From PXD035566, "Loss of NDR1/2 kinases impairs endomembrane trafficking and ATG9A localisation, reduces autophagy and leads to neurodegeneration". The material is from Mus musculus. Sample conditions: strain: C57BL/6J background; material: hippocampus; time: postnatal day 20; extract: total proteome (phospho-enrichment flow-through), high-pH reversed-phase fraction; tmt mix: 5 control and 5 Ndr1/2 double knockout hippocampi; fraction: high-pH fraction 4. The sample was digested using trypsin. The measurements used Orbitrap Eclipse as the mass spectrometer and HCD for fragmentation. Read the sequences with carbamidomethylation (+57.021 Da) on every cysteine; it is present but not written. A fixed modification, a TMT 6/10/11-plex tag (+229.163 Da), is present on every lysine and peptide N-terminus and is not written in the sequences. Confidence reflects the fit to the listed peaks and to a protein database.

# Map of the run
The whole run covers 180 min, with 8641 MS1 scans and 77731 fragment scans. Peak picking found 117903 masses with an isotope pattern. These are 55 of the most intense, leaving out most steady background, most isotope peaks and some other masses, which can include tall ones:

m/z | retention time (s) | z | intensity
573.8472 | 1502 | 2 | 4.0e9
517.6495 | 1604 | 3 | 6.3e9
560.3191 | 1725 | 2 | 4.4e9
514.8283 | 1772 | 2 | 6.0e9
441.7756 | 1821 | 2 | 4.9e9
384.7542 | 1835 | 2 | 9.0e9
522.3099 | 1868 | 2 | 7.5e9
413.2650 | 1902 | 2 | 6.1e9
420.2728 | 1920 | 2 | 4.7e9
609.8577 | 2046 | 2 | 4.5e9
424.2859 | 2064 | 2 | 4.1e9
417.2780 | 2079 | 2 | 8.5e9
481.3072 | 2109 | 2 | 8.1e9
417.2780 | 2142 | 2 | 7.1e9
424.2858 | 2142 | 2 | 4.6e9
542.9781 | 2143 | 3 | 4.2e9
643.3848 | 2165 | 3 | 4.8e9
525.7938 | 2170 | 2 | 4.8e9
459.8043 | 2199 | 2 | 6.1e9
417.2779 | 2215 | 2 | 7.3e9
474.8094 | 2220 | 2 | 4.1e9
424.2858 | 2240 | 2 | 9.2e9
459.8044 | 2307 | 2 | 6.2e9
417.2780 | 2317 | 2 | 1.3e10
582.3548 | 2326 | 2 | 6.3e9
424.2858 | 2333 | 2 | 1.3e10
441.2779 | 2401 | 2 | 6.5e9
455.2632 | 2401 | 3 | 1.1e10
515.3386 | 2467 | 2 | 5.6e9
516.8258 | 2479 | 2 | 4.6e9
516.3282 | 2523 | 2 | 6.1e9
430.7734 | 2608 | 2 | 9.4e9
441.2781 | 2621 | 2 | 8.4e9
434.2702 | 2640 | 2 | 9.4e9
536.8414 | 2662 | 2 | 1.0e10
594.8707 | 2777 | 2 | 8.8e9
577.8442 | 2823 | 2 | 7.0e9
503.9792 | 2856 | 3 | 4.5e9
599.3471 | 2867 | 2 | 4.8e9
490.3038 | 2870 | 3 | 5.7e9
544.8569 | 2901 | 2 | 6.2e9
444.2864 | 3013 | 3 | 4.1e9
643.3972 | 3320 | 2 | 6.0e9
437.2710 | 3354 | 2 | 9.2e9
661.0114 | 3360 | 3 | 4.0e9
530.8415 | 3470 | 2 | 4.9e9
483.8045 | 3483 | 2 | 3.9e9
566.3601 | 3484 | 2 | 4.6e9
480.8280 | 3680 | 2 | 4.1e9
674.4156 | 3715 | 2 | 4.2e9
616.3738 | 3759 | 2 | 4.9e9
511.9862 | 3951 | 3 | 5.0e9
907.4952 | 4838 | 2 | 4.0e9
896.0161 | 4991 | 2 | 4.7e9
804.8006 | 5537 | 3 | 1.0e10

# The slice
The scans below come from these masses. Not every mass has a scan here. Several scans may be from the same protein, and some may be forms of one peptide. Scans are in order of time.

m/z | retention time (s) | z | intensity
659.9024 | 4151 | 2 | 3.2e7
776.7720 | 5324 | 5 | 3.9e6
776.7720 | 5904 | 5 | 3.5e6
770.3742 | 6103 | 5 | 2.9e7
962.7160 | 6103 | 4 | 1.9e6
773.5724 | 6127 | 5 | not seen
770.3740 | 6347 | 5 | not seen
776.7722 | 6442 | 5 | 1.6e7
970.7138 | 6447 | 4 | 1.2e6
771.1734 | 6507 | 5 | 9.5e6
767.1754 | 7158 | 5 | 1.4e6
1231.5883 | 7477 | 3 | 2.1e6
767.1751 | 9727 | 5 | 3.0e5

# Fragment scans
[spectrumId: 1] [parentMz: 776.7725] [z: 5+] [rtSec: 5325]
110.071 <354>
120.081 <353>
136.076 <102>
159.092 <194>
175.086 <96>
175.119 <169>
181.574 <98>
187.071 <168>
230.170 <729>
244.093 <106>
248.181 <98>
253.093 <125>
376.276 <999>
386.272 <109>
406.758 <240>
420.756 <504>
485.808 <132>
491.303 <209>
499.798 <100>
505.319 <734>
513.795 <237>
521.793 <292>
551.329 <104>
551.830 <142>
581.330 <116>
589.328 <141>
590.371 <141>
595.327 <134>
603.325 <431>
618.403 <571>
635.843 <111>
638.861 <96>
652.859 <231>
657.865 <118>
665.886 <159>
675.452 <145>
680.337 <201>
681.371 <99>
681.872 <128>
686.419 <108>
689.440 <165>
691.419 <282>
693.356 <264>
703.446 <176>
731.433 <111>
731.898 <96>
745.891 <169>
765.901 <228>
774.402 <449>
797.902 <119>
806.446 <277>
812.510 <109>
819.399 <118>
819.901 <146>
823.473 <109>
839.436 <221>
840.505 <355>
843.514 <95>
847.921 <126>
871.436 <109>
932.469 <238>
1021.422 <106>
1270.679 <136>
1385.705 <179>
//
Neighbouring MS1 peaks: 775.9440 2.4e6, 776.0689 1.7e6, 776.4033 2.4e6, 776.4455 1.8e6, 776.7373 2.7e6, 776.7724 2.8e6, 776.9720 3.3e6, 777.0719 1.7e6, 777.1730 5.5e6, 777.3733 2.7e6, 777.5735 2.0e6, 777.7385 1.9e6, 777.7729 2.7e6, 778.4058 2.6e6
Peak annotations: 376.28 [y1], 505.32 [y2], 618.40 [y3], 689.44 [y4], 681.87 [y10^2+], 386.27 [b1], 703.45 [b4], 840.51 [b5], 420.76 [b5^2+], 521.79 [b6^2+], 603.33 [b7^2+], 652.86 [b8^2+], 681.37 [b9^2+], 745.89 [b10^2+], 774.40 [b11^2+], 686.42 [b4-NH3], 823.47 [b5-NH3], 675.45 [a4], 812.51 [a5], 187.07 [GE internal], 244.09 [GEG internal], 110.07 [immonium H], 120.08 [immonium F], 136.08 [immonium Y], 159.09 [immonium W], 230.17 [cleaved tag]
Putative peptide: RAFVHW[+15.9949]YVGEGM[+31.9898]EEGEFSEAREDMAALEK (confidence 40%)
Source protein: Tubulin alpha-1A chain (Tuba1a, P68369) (or a close relative), if the peptide is right

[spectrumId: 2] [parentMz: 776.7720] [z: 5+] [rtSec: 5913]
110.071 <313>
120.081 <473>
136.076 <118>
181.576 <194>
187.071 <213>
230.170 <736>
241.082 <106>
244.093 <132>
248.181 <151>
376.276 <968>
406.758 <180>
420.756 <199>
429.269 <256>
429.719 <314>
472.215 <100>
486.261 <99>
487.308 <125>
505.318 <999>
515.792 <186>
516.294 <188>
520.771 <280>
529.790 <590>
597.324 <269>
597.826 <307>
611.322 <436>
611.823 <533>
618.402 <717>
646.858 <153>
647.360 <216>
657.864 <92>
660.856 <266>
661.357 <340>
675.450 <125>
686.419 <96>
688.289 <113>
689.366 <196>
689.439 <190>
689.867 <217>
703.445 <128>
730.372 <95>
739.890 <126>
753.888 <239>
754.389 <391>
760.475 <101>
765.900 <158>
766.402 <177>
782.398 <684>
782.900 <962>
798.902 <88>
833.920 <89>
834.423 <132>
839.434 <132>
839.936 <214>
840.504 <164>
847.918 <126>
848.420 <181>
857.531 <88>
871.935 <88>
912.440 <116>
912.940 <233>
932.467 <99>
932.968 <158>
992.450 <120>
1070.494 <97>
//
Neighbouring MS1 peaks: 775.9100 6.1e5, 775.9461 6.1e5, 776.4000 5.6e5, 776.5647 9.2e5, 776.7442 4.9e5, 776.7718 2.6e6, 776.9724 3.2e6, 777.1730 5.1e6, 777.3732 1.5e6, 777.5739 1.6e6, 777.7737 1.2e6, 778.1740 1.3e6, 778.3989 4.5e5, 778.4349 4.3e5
Peak annotations: 376.28 [y1], 505.32 [y2], 618.40 [y3], 689.44 [y4], 760.48 [y5], 689.87 [y10^2+], 754.39 [y11^2+], 703.45 [b4], 840.50 [b5], 420.76 [b5^2+], 529.79 [b6^2+], 611.32 [b7^2+], 660.86 [b8^2+], 689.37 [b9^2+], 753.89 [b10^2+], 782.40 [b11^2+], 847.92 [b12^2+], 912.44 [b13^2+], 487.31 [y2-H2O], 657.86 [y10-CH4SO^2+], 686.42 [b4-NH3], 675.45 [a4], 187.07 [GE internal], 244.09 [GEG internal], 472.22 [ARED internal], 110.07 [immonium H], 120.08 [immonium F], 136.08 [immonium Y], 230.17 [cleaved tag], 611.82 [b7^2+ M+1], 661.36 [b8^2+ M+1], 782.90 [b11^2+ M+1], 848.42 [b12^2+ M+1], 912.94 [b13^2+ M+1]
Putative peptide: RAFVHW[+31.9898]YVGEGMEEGEFSEAREDM[+15.9949]AALEK (confidence 90%)
Source protein: Tubulin alpha-1A chain (Tuba1a, P68369) (or a close relative)

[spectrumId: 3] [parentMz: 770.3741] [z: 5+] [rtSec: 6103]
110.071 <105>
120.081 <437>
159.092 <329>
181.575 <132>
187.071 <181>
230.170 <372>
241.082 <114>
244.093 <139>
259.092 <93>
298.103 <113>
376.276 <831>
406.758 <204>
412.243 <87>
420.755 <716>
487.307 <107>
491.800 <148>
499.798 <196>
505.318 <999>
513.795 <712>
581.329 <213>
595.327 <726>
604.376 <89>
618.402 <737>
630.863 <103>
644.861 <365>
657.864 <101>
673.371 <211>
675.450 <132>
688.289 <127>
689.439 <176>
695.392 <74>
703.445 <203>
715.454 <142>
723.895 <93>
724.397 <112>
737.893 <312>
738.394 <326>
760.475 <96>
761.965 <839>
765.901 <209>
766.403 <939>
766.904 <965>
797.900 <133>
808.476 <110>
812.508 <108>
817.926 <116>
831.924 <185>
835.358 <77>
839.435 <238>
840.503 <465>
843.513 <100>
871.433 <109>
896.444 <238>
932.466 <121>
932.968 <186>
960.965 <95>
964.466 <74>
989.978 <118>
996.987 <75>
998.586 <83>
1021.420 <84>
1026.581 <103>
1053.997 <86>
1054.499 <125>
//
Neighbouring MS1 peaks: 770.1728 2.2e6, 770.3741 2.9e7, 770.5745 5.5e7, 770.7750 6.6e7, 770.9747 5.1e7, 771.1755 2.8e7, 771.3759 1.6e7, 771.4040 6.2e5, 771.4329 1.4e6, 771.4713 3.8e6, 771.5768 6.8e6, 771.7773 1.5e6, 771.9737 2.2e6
Against scan 2, this peptide measures about 31.99 Da lighter. Recurring here: scan 2's b4, b5, b5^2+, y1, y2, y3, y4 and y5. Moved by the same mass, divided by the ion's charge: scan 2's b6^2+ to 513.80, b7^2+ to 595.33, b8^2+ to 644.86, b9^2+ to 673.37, b10^2+ to 737.89.
Peak annotations: 376.28 [y1], 505.32 [y2], 618.40 [y3], 689.44 [y4], 760.48 [y5], 797.90 [y12^2+], 871.43 [y13^2+], 964.47 [y15^2+], 604.38 [b3], 703.45 [b4], 840.50 [b5], 420.76 [b5^2+], 1026.58 [b6], 513.80 [b6^2+], 595.33 [b7^2+], 644.86 [b8^2+], 673.37 [b9^2+], 737.89 [b10^2+], 766.40 [b11^2+], 831.92 [b12^2+], 896.44 [b13^2+], 960.97 [b14^2+], 1054.00 [b16^2+], 487.31 [y2-H2O], 843.51 [y6-CH4SO], 765.90 [y12-CH4SO^2+], 839.44 [y13-CH4SO^2+], 932.47 [y15-CH4SO^2+], 412.24 [b5-NH3^2+], 675.45 [a4], 812.51 [a5], 998.59 [a6], 187.07 [GE internal], 241.08 [EE-H2O internal], 244.09 [GEG internal], 259.09 [EE internal], 110.07 [immonium H], 120.08 [immonium F], 159.09 [immonium W], 230.17 [cleaved tag], 738.39 [b10^2+ M+1], 766.90 [b11^2+ M+1], 932.97 [y15-CH4SO^2+ M+1], 1054.50 [b16^2+ M+1]
Putative peptide: RAFVHWYVGEGMEEGEFSEAREDM[+15.9949]AALEK (confidence 99%)
Source protein: Tubulin alpha-1A chain (Tuba1a, P68369) (or a close relative)

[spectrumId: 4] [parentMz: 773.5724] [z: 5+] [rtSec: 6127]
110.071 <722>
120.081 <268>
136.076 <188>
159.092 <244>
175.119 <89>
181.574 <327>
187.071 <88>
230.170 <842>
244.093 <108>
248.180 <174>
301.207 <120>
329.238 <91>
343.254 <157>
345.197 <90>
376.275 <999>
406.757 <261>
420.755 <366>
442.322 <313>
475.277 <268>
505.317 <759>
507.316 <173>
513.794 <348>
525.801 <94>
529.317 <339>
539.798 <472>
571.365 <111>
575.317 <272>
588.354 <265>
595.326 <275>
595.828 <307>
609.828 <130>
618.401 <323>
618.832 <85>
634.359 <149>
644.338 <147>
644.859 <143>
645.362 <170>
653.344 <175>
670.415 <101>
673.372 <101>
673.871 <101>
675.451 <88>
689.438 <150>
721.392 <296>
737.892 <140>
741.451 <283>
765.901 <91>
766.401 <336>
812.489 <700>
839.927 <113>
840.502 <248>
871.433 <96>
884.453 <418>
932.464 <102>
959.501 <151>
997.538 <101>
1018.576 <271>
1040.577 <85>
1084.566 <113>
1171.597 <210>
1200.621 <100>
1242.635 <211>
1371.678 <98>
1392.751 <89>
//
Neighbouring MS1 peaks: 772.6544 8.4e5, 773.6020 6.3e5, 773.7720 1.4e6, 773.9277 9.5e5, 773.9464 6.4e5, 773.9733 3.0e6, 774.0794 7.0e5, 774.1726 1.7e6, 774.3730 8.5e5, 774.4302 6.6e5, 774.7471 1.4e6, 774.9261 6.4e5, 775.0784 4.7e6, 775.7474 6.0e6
Compared with scan 3, this peptide measures about 15.99 Da heavier. The peaks in common include that scan's b9^2+, b10^2+, b11^2+, y1, y2, y3, y4 and y13^2+. Shifted by that mass, divided by the ion's charge: that scan's b12^2+ to 839.93.
Peak annotations: 376.28 [y1], 505.32 [y2], 618.40 [y3], 689.44 [y4], 871.43 [y13^2+], 840.50 [b5], 420.76 [b5^2+], 513.79 [b6^2+], 595.33 [b7^2+], 644.86 [b8^2+], 673.37 [b9^2+], 737.89 [b10^2+], 766.40 [b11^2+], 839.93 [b12^2+], 244.09 [GEG internal], 110.07 [immonium H], 120.08 [immonium F], 136.08 [immonium Y], 159.09 [immonium W], 230.17 [cleaved tag], 595.83 [b7^2+ M+1], 645.36 [b8^2+ M+1], 673.87 [b9^2+ M+1]
Putative peptide: RAFVHWYVGEGM[+15.9949]EEGEFSEAREDM[+15.9949]AALEK (confidence 90%)
Source protein: Tubulin alpha-1A chain (Tuba1a, P68369) (or a close relative)

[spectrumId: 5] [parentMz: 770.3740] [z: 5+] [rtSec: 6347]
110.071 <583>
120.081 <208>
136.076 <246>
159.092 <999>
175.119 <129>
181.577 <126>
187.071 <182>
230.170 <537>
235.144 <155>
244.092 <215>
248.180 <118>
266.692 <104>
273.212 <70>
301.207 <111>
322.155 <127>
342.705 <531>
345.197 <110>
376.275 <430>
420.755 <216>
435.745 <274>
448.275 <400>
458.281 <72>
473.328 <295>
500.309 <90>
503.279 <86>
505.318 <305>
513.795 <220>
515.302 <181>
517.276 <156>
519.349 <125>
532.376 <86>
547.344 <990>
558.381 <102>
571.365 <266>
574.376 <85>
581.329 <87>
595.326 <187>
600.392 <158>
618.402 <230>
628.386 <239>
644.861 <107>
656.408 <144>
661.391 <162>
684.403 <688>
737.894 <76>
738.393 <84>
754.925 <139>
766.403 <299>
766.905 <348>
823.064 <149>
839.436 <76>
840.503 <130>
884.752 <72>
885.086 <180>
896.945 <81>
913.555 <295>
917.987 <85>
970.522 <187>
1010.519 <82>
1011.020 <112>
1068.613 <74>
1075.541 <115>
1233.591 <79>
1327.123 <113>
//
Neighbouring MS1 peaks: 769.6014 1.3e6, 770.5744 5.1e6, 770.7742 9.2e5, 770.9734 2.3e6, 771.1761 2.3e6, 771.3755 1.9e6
The same precursor as scan 3, but 4 min later. Recurring here: scan 3's b6^2+, b7^2+, b8^2+, b10^2+, b11^2+, y1, y2 and y3.
Peak annotations: 376.28 [y1], 505.32 [y2], 618.40 [y3], 840.50 [b5], 420.76 [b5^2+], 513.80 [b6^2+], 595.33 [b7^2+], 644.86 [b8^2+], 737.89 [b10^2+], 766.40 [b11^2+], 600.39 [y3-H2O], 244.09 [GEG internal], 110.07 [immonium H], 120.08 [immonium F], 136.08 [immonium Y], 159.09 [immonium W], 230.17 [cleaved tag], 738.39 [b10^2+ M+1], 766.91 [b11^2+ M+1]
Putative peptide: RAFVHWYVGEGMEEGEFSEAREDM[+15.9949]AALEK (confidence 55%); else RAFVHWYVGEGM[+15.9949]EEGEFSEAREDMAALEK (confidence 35%)
Source protein: Tubulin alpha-1A chain (Tuba1a, P68369) (or a close relative)

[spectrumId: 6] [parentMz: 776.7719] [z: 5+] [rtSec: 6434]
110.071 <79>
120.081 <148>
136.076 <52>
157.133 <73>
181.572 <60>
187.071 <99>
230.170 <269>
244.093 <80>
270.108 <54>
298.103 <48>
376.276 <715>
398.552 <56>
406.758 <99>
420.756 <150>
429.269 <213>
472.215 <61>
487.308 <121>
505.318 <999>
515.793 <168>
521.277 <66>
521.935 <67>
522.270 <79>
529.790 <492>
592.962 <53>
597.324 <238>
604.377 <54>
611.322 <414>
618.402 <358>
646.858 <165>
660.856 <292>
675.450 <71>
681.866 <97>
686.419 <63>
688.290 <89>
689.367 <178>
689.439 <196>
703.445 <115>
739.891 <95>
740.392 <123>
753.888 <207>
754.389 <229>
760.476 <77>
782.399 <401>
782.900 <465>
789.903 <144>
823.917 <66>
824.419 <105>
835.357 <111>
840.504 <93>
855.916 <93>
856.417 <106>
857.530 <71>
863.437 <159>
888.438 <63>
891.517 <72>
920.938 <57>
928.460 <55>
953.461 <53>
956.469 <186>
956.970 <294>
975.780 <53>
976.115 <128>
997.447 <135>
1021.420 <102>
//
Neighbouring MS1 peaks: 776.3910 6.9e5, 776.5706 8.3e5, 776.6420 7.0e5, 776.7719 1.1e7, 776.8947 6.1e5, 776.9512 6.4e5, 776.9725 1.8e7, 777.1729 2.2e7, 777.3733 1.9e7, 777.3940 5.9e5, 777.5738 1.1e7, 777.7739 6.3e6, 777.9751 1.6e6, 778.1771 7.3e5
Same precursor as scan 2, but 9 min later. A modification may sit on another residue here, which would move the fragments between the two sites. Shared peaks include scan 2's b9^2+, b10^2+, b11^2+, y1, y2, y3, y4 and y5.
Peak annotations: 376.28 [y1], 505.32 [y2], 618.40 [y3], 689.44 [y4], 760.48 [y5], 891.52 [y6], 681.87 [y10^2+], 789.90 [y12^2+], 863.44 [y13^2+], 956.47 [y15^2+], 604.38 [b3], 703.45 [b4], 840.50 [b5], 420.76 [b5^2+], 529.79 [b6^2+], 611.32 [b7^2+], 660.86 [b8^2+], 689.37 [b9^2+], 753.89 [b10^2+], 782.40 [b11^2+], 521.94 [b11^3+], 855.92 [b12^2+], 487.31 [y2-H2O], 686.42 [b4-NH3], 521.28 [b6-NH3^2+], 675.45 [a4], 187.07 [GE internal], 244.09 [GEG internal], 472.22 [ARED internal], 110.07 [immonium H], 120.08 [immonium F], 136.08 [immonium Y], 230.17 [cleaved tag], 522.27 [b11^3+ M+1], 754.39 [b10^2+ M+1], 782.90 [b11^2+ M+1], 856.42 [b12^2+ M+1], 956.97 [y15^2+ M+1]
Putative peptide: RAFVHW[+31.9898]YVGEGM[+15.9949]EEGEFSEAREDMAALEK (confidence 90%)
Source protein: Tubulin alpha-1A chain (Tuba1a, P68369) (or a close relative)

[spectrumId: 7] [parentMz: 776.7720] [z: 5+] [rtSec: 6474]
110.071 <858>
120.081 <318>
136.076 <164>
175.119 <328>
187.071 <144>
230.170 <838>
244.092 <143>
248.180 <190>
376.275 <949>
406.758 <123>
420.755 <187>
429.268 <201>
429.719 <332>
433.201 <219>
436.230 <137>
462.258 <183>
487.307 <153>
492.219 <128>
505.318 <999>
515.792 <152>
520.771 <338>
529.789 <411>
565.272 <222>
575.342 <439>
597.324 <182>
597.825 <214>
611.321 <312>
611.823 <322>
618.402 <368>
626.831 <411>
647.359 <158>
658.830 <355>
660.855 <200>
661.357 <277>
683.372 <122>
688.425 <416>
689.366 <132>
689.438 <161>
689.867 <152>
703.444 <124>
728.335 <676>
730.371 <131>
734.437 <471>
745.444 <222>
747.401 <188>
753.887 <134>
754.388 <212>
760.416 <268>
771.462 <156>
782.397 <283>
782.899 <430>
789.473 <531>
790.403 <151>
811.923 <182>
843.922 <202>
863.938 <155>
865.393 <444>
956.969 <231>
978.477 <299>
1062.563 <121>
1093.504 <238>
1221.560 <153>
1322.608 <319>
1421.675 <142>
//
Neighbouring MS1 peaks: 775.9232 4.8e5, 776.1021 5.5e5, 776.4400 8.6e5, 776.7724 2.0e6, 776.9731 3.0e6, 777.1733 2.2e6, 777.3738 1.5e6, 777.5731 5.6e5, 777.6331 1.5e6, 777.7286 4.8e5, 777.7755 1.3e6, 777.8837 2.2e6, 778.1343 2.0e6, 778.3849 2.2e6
Peak annotations: 376.28 [y1], 505.32 [y2], 618.40 [y3], 689.44 [y4], 689.87 [y10^2+], 754.39 [y11^2+], 1093.50 [y17^2+], 703.44 [b4], 420.76 [b5^2+], 529.79 [b6^2+], 611.32 [b7^2+], 660.86 [b8^2+], 689.37 [b9^2+], 753.89 [b10^2+], 782.40 [b11^2+], 487.31 [y2-H2O], 244.09 [GEG internal], 110.07 [immonium H], 120.08 [immonium F], 136.08 [immonium Y], 230.17 [cleaved tag], 611.82 [b7^2+ M+1], 661.36 [b8^2+ M+1], 782.90 [b11^2+ M+1]
Putative peptide: RAFVHW[+31.9898]YVGEGMEEGEFSEAREDM[+15.9949]AALEK (confidence 35%); else RAFVHW[+31.9898]YVGEGM[+15.9949]EEGEFSEAREDMAALEK (confidence 5%)
Source protein: Tubulin alpha-1A chain (Tuba1a, P68369) (or a close relative), if the peptide is right

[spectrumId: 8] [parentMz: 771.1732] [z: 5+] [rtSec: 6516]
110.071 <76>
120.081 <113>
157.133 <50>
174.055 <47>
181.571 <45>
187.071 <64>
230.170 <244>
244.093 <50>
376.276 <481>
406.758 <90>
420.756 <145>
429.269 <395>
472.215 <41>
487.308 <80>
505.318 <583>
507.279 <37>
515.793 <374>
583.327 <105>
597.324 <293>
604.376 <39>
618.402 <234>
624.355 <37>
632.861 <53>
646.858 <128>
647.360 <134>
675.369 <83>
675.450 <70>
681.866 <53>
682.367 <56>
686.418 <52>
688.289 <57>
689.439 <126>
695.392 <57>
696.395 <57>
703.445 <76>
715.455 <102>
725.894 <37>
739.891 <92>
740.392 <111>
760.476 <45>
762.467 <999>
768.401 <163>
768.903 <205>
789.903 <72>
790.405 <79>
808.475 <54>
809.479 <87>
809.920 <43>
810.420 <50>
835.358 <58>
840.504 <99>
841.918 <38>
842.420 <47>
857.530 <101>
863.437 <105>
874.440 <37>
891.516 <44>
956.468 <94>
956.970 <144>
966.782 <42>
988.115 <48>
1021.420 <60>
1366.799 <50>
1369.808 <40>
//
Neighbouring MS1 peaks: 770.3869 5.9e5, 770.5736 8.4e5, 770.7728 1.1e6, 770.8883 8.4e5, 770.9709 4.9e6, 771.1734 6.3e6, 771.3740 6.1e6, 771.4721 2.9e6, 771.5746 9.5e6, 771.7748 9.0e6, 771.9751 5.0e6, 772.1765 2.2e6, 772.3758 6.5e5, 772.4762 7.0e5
Relative to scan 3, this peptide measures about 4.00 Da heavier. The peaks in common include that scan's b4, b5, b5^2+, y1, y2, y3, y4 and y5. Moved by the same mass, divided by the ion's charge: scan 3's b6^2+ to 515.79, b7^2+ to 597.32, b8^2+ to 646.86, b9^2+ to 675.37, b10^2+ to 739.89.
Peak annotations: 376.28 [y1], 505.32 [y2], 618.40 [y3], 689.44 [y4], 760.48 [y5], 891.52 [y6], 681.87 [y10^2+], 789.90 [y12^2+], 863.44 [y13^2+], 956.47 [y15^2+], 604.38 [b3], 703.45 [b4], 840.50 [b5], 420.76 [b5^2+], 515.79 [b6^2+], 597.32 [b7^2+], 646.86 [b8^2+], 675.37 [b9^2+], 739.89 [b10^2+], 768.40 [b11^2+], 841.92 [b12^2+], 487.31 [y2-H2O], 686.42 [b4-NH3], 507.28 [b6-NH3^2+], 675.45 [a4], 187.07 [GE internal], 244.09 [GEG internal], 472.22 [ARED internal], 110.07 [immonium H], 120.08 [immonium F], 230.17 [cleaved tag], 647.36 [b8^2+ M+1], 682.37 [y10^2+ M+1], 740.39 [b10^2+ M+1], 768.90 [b11^2+ M+1], 790.41 [y12^2+ M+1], 842.42 [b12^2+ M+1], 956.97 [y15^2+ M+1]
Putative peptide: RAFVHW[+3.9949]YVGEGM[+15.9949]EEGEFSEAREDMAALEK (confidence 90%)
Source protein: Tubulin alpha-1A chain (Tuba1a, P68369) (or a close relative)

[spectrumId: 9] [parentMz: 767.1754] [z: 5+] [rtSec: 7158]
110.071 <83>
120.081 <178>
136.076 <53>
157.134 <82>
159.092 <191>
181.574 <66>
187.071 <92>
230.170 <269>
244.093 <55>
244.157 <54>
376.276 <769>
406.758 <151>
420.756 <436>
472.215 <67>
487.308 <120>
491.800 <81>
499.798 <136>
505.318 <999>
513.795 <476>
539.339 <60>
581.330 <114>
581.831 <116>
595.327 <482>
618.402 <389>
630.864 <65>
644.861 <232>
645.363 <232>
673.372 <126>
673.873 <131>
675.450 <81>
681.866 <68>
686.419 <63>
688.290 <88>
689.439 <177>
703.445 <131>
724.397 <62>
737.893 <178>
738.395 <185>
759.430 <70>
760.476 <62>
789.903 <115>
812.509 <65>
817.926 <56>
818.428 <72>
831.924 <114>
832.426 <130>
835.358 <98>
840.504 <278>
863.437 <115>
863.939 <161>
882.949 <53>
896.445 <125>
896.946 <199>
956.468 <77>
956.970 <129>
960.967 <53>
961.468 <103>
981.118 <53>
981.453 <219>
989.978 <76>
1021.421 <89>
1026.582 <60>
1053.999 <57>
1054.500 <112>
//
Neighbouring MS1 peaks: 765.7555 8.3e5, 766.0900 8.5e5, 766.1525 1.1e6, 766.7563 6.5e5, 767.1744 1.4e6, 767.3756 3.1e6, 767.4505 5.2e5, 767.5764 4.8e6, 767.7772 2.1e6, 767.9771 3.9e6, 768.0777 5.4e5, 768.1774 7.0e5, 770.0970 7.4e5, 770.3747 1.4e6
Compared with scan 3, the neutral mass is about 15.99 Da lighter. Recurring here: that scan's b13^2+, b14^2+, b16^2+, y1, y2, y3, y4 and y5. Shifted by that mass, divided by the ion's charge: scan 3's y12^2+ to 789.90, y13^2+ to 863.44, y15^2+ to 956.47.
Peak annotations: 376.28 [y1], 505.32 [y2], 618.40 [y3], 689.44 [y4], 760.48 [y5], 681.87 [y10^2+], 789.90 [y12^2+], 863.44 [y13^2+], 956.47 [y15^2+], 703.45 [b4], 840.50 [b5], 420.76 [b5^2+], 1026.58 [b6], 513.80 [b6^2+], 595.33 [b7^2+], 644.86 [b8^2+], 673.37 [b9^2+], 737.89 [b10^2+], 831.92 [b12^2+], 896.45 [b13^2+], 960.97 [b14^2+], 1054.00 [b16^2+], 981.12 [b23^3+], 487.31 [y2-H2O], 244.16 [y2-H2O^2+], 686.42 [b4-NH3], 675.45 [a4], 812.51 [a5], 187.07 [GE internal], 244.09 [GEG internal], 472.22 [ARED internal], 110.07 [immonium H], 120.08 [immonium F], 136.08 [immonium Y], 159.09 [immonium W], 230.17 [cleaved tag], 645.36 [b8^2+ M+1], 673.87 [b9^2+ M+1], 738.40 [b10^2+ M+1], 832.43 [b12^2+ M+1], 863.94 [y13^2+ M+1], 896.95 [b13^2+ M+1], 956.97 [y15^2+ M+1], 961.47 [b14^2+ M+1], 1054.50 [b16^2+ M+1]
Putative peptide: RAFVHWYVGEGMEEGEFSEAREDMAALEK (confidence 99%)
Source protein: Tubulin alpha-1A chain (Tuba1a, P68369) (or a close relative)

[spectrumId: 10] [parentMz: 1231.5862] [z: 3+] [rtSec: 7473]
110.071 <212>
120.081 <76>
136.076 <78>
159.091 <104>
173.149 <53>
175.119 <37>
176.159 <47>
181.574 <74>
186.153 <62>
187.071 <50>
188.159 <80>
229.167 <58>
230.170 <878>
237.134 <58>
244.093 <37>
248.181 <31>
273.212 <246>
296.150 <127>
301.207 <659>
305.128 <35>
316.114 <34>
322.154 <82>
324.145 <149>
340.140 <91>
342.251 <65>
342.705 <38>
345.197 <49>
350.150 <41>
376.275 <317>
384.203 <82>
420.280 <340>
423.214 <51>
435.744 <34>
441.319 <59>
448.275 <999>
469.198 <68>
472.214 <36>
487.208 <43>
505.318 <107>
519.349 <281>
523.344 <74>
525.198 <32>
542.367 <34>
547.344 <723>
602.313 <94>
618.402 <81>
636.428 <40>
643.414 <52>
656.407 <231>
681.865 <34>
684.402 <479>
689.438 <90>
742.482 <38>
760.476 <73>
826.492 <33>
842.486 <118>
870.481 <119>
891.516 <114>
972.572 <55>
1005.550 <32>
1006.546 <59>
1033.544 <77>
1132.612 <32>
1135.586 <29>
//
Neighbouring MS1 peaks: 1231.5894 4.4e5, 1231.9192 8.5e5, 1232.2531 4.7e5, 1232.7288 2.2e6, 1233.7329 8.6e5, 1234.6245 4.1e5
Peak annotations: 376.28 [y1], 505.32 [y2], 618.40 [y3], 689.44 [y4], 760.48 [y5], 891.52 [y6], 1006.55 [y7], 1135.59 [y8], 681.87 [y10^2+], 301.21 [b1], 448.28 [b2], 547.34 [b3], 684.40 [b4], 342.71 [b4^2+], 870.48 [b5], 435.74 [b5^2+], 1033.54 [b6], 1132.61 [b7], 273.21 [a1], 420.28 [a2], 519.35 [a3], 656.41 [a4], 842.49 [a5], 1005.55 [a6], 187.07 [GE internal], 237.13 [VH internal], 244.09 [GEG internal], 296.15 [HW-CO internal], 316.11 [EEG internal], 322.15 [WY-CO internal], 324.15 [HW internal], 350.15 [WY internal], 384.20 [FVH internal], 423.21 [VHW internal], 472.21 [ARED internal], 487.21 [HWY internal], 110.07 [immonium H], 120.08 [immonium F], 136.08 [immonium Y], 159.09 [immonium W], 230.17 [cleaved tag]
Putative peptide: AFVHWYVGEGM[+15.9949]EEGEFSEAREDMAALEK as its M+1 isotope (confidence 99%)
Source protein: Tubulin alpha-1A chain (Tuba1a, P68369) (or a close relative)

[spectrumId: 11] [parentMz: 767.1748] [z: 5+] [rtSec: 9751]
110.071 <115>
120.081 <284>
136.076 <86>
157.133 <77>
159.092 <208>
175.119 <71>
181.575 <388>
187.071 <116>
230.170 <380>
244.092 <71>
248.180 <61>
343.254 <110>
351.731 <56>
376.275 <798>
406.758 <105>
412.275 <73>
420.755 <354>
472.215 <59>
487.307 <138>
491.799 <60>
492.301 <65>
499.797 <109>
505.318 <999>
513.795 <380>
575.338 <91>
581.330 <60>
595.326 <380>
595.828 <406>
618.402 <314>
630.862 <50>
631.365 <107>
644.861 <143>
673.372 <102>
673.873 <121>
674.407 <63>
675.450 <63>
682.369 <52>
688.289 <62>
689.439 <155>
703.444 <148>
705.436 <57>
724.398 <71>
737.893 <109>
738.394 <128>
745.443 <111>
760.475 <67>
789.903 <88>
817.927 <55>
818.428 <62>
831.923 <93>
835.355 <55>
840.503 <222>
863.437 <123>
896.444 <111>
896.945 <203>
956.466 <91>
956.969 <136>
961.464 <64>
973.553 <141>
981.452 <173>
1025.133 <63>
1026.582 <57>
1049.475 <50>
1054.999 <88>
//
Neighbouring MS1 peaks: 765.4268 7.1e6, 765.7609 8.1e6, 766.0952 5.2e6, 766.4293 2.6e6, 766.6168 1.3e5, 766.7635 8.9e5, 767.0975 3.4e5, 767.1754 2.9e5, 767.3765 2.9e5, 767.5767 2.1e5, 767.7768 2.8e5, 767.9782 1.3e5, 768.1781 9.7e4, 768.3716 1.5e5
The same precursor as scan 9, but 43 min later. The peaks in common include that scan's y1, y2, y3, y4, y5, y12^2+, y13^2+ and y15^2+.
Peak annotations: 376.28 [y1], 505.32 [y2], 618.40 [y3], 689.44 [y4], 760.48 [y5], 789.90 [y12^2+], 863.44 [y13^2+], 956.47 [y15^2+], 703.44 [b4], 840.50 [b5], 420.76 [b5^2+], 1026.58 [b6], 513.80 [b6^2+], 595.33 [b7^2+], 644.86 [b8^2+], 673.37 [b9^2+], 737.89 [b10^2+], 831.92 [b12^2+], 896.44 [b13^2+], 487.31 [y2-H2O], 675.45 [a4], 187.07 [GE internal], 244.09 [GEG internal], 472.22 [ARED internal], 110.07 [immonium H], 120.08 [immonium F], 136.08 [immonium Y], 159.09 [immonium W], 230.17 [cleaved tag], 595.83 [b7^2+ M+1], 673.87 [b9^2+ M+1], 738.39 [b10^2+ M+1], 896.95 [b13^2+ M+1], 956.97 [y15^2+ M+1]
Putative peptide: RAFVHWYVGEGMEEGEFSEAREDMAALEK (confidence 99%)
Source protein: Tubulin alpha-1A chain (Tuba1a, P68369) (or a close relative)

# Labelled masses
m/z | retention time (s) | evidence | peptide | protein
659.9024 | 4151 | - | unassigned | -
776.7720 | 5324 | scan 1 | RAFVHW[+15.9949]YVGEGM[+31.9898]EEGEFSEAREDMAALEK (only a guess) | Tuba1a (or a close relative), if the peptide is right
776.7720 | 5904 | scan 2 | RAFVHW[+31.9898]YVGEGMEEGEFSEAREDM[+15.9949]AALEK | Tuba1a (or a close relative)
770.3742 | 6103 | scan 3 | RAFVHWYVGEGMEEGEFSEAREDM[+15.9949]AALEK | Tuba1a (or a close relative)
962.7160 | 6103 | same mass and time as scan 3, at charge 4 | RAFVHWYVGEGMEEGEFSEAREDM[+15.9949]AALEK | Tuba1a (or a close relative)
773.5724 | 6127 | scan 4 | RAFVHWYVGEGM[+15.9949]EEGEFSEAREDM[+15.9949]AALEK | Tuba1a (or a close relative)
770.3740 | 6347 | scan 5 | RAFVHWYVGEGMEEGEFSEAREDM[+15.9949]AALEK (site uncertain) | Tuba1a (or a close relative)
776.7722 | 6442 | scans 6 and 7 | RAFVHW[+31.9898]YVGEGM[+15.9949]EEGEFSEAREDMAALEK | Tuba1a (or a close relative)
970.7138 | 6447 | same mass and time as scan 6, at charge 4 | RAFVHW[+31.9898]YVGEGM[+15.9949]EEGEFSEAREDMAALEK | Tuba1a (or a close relative)
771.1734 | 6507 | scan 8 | RAFVHW[+3.9949]YVGEGM[+15.9949]EEGEFSEAREDMAALEK | Tuba1a (or a close relative)
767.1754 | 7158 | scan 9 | RAFVHWYVGEGMEEGEFSEAREDMAALEK | Tuba1a (or a close relative)
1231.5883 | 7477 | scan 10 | AFVHWYVGEGM[+15.9949]EEGEFSEAREDMAALEK as its M+1 isotope | Tuba1a (or a close relative)
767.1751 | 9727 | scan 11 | RAFVHWYVGEGMEEGEFSEAREDMAALEK | Tuba1a (or a close relative)

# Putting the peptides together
- Scans 2, 3, 4, 5, 6, 8, 9, 10 and 11: 2 peptides of Tubulin alpha-1A chain (Tuba1a, P68369). These scans cover residues 402-430 of its 451 residues. Each could also come from a close relative. Scans 1 and 7 may belong here too.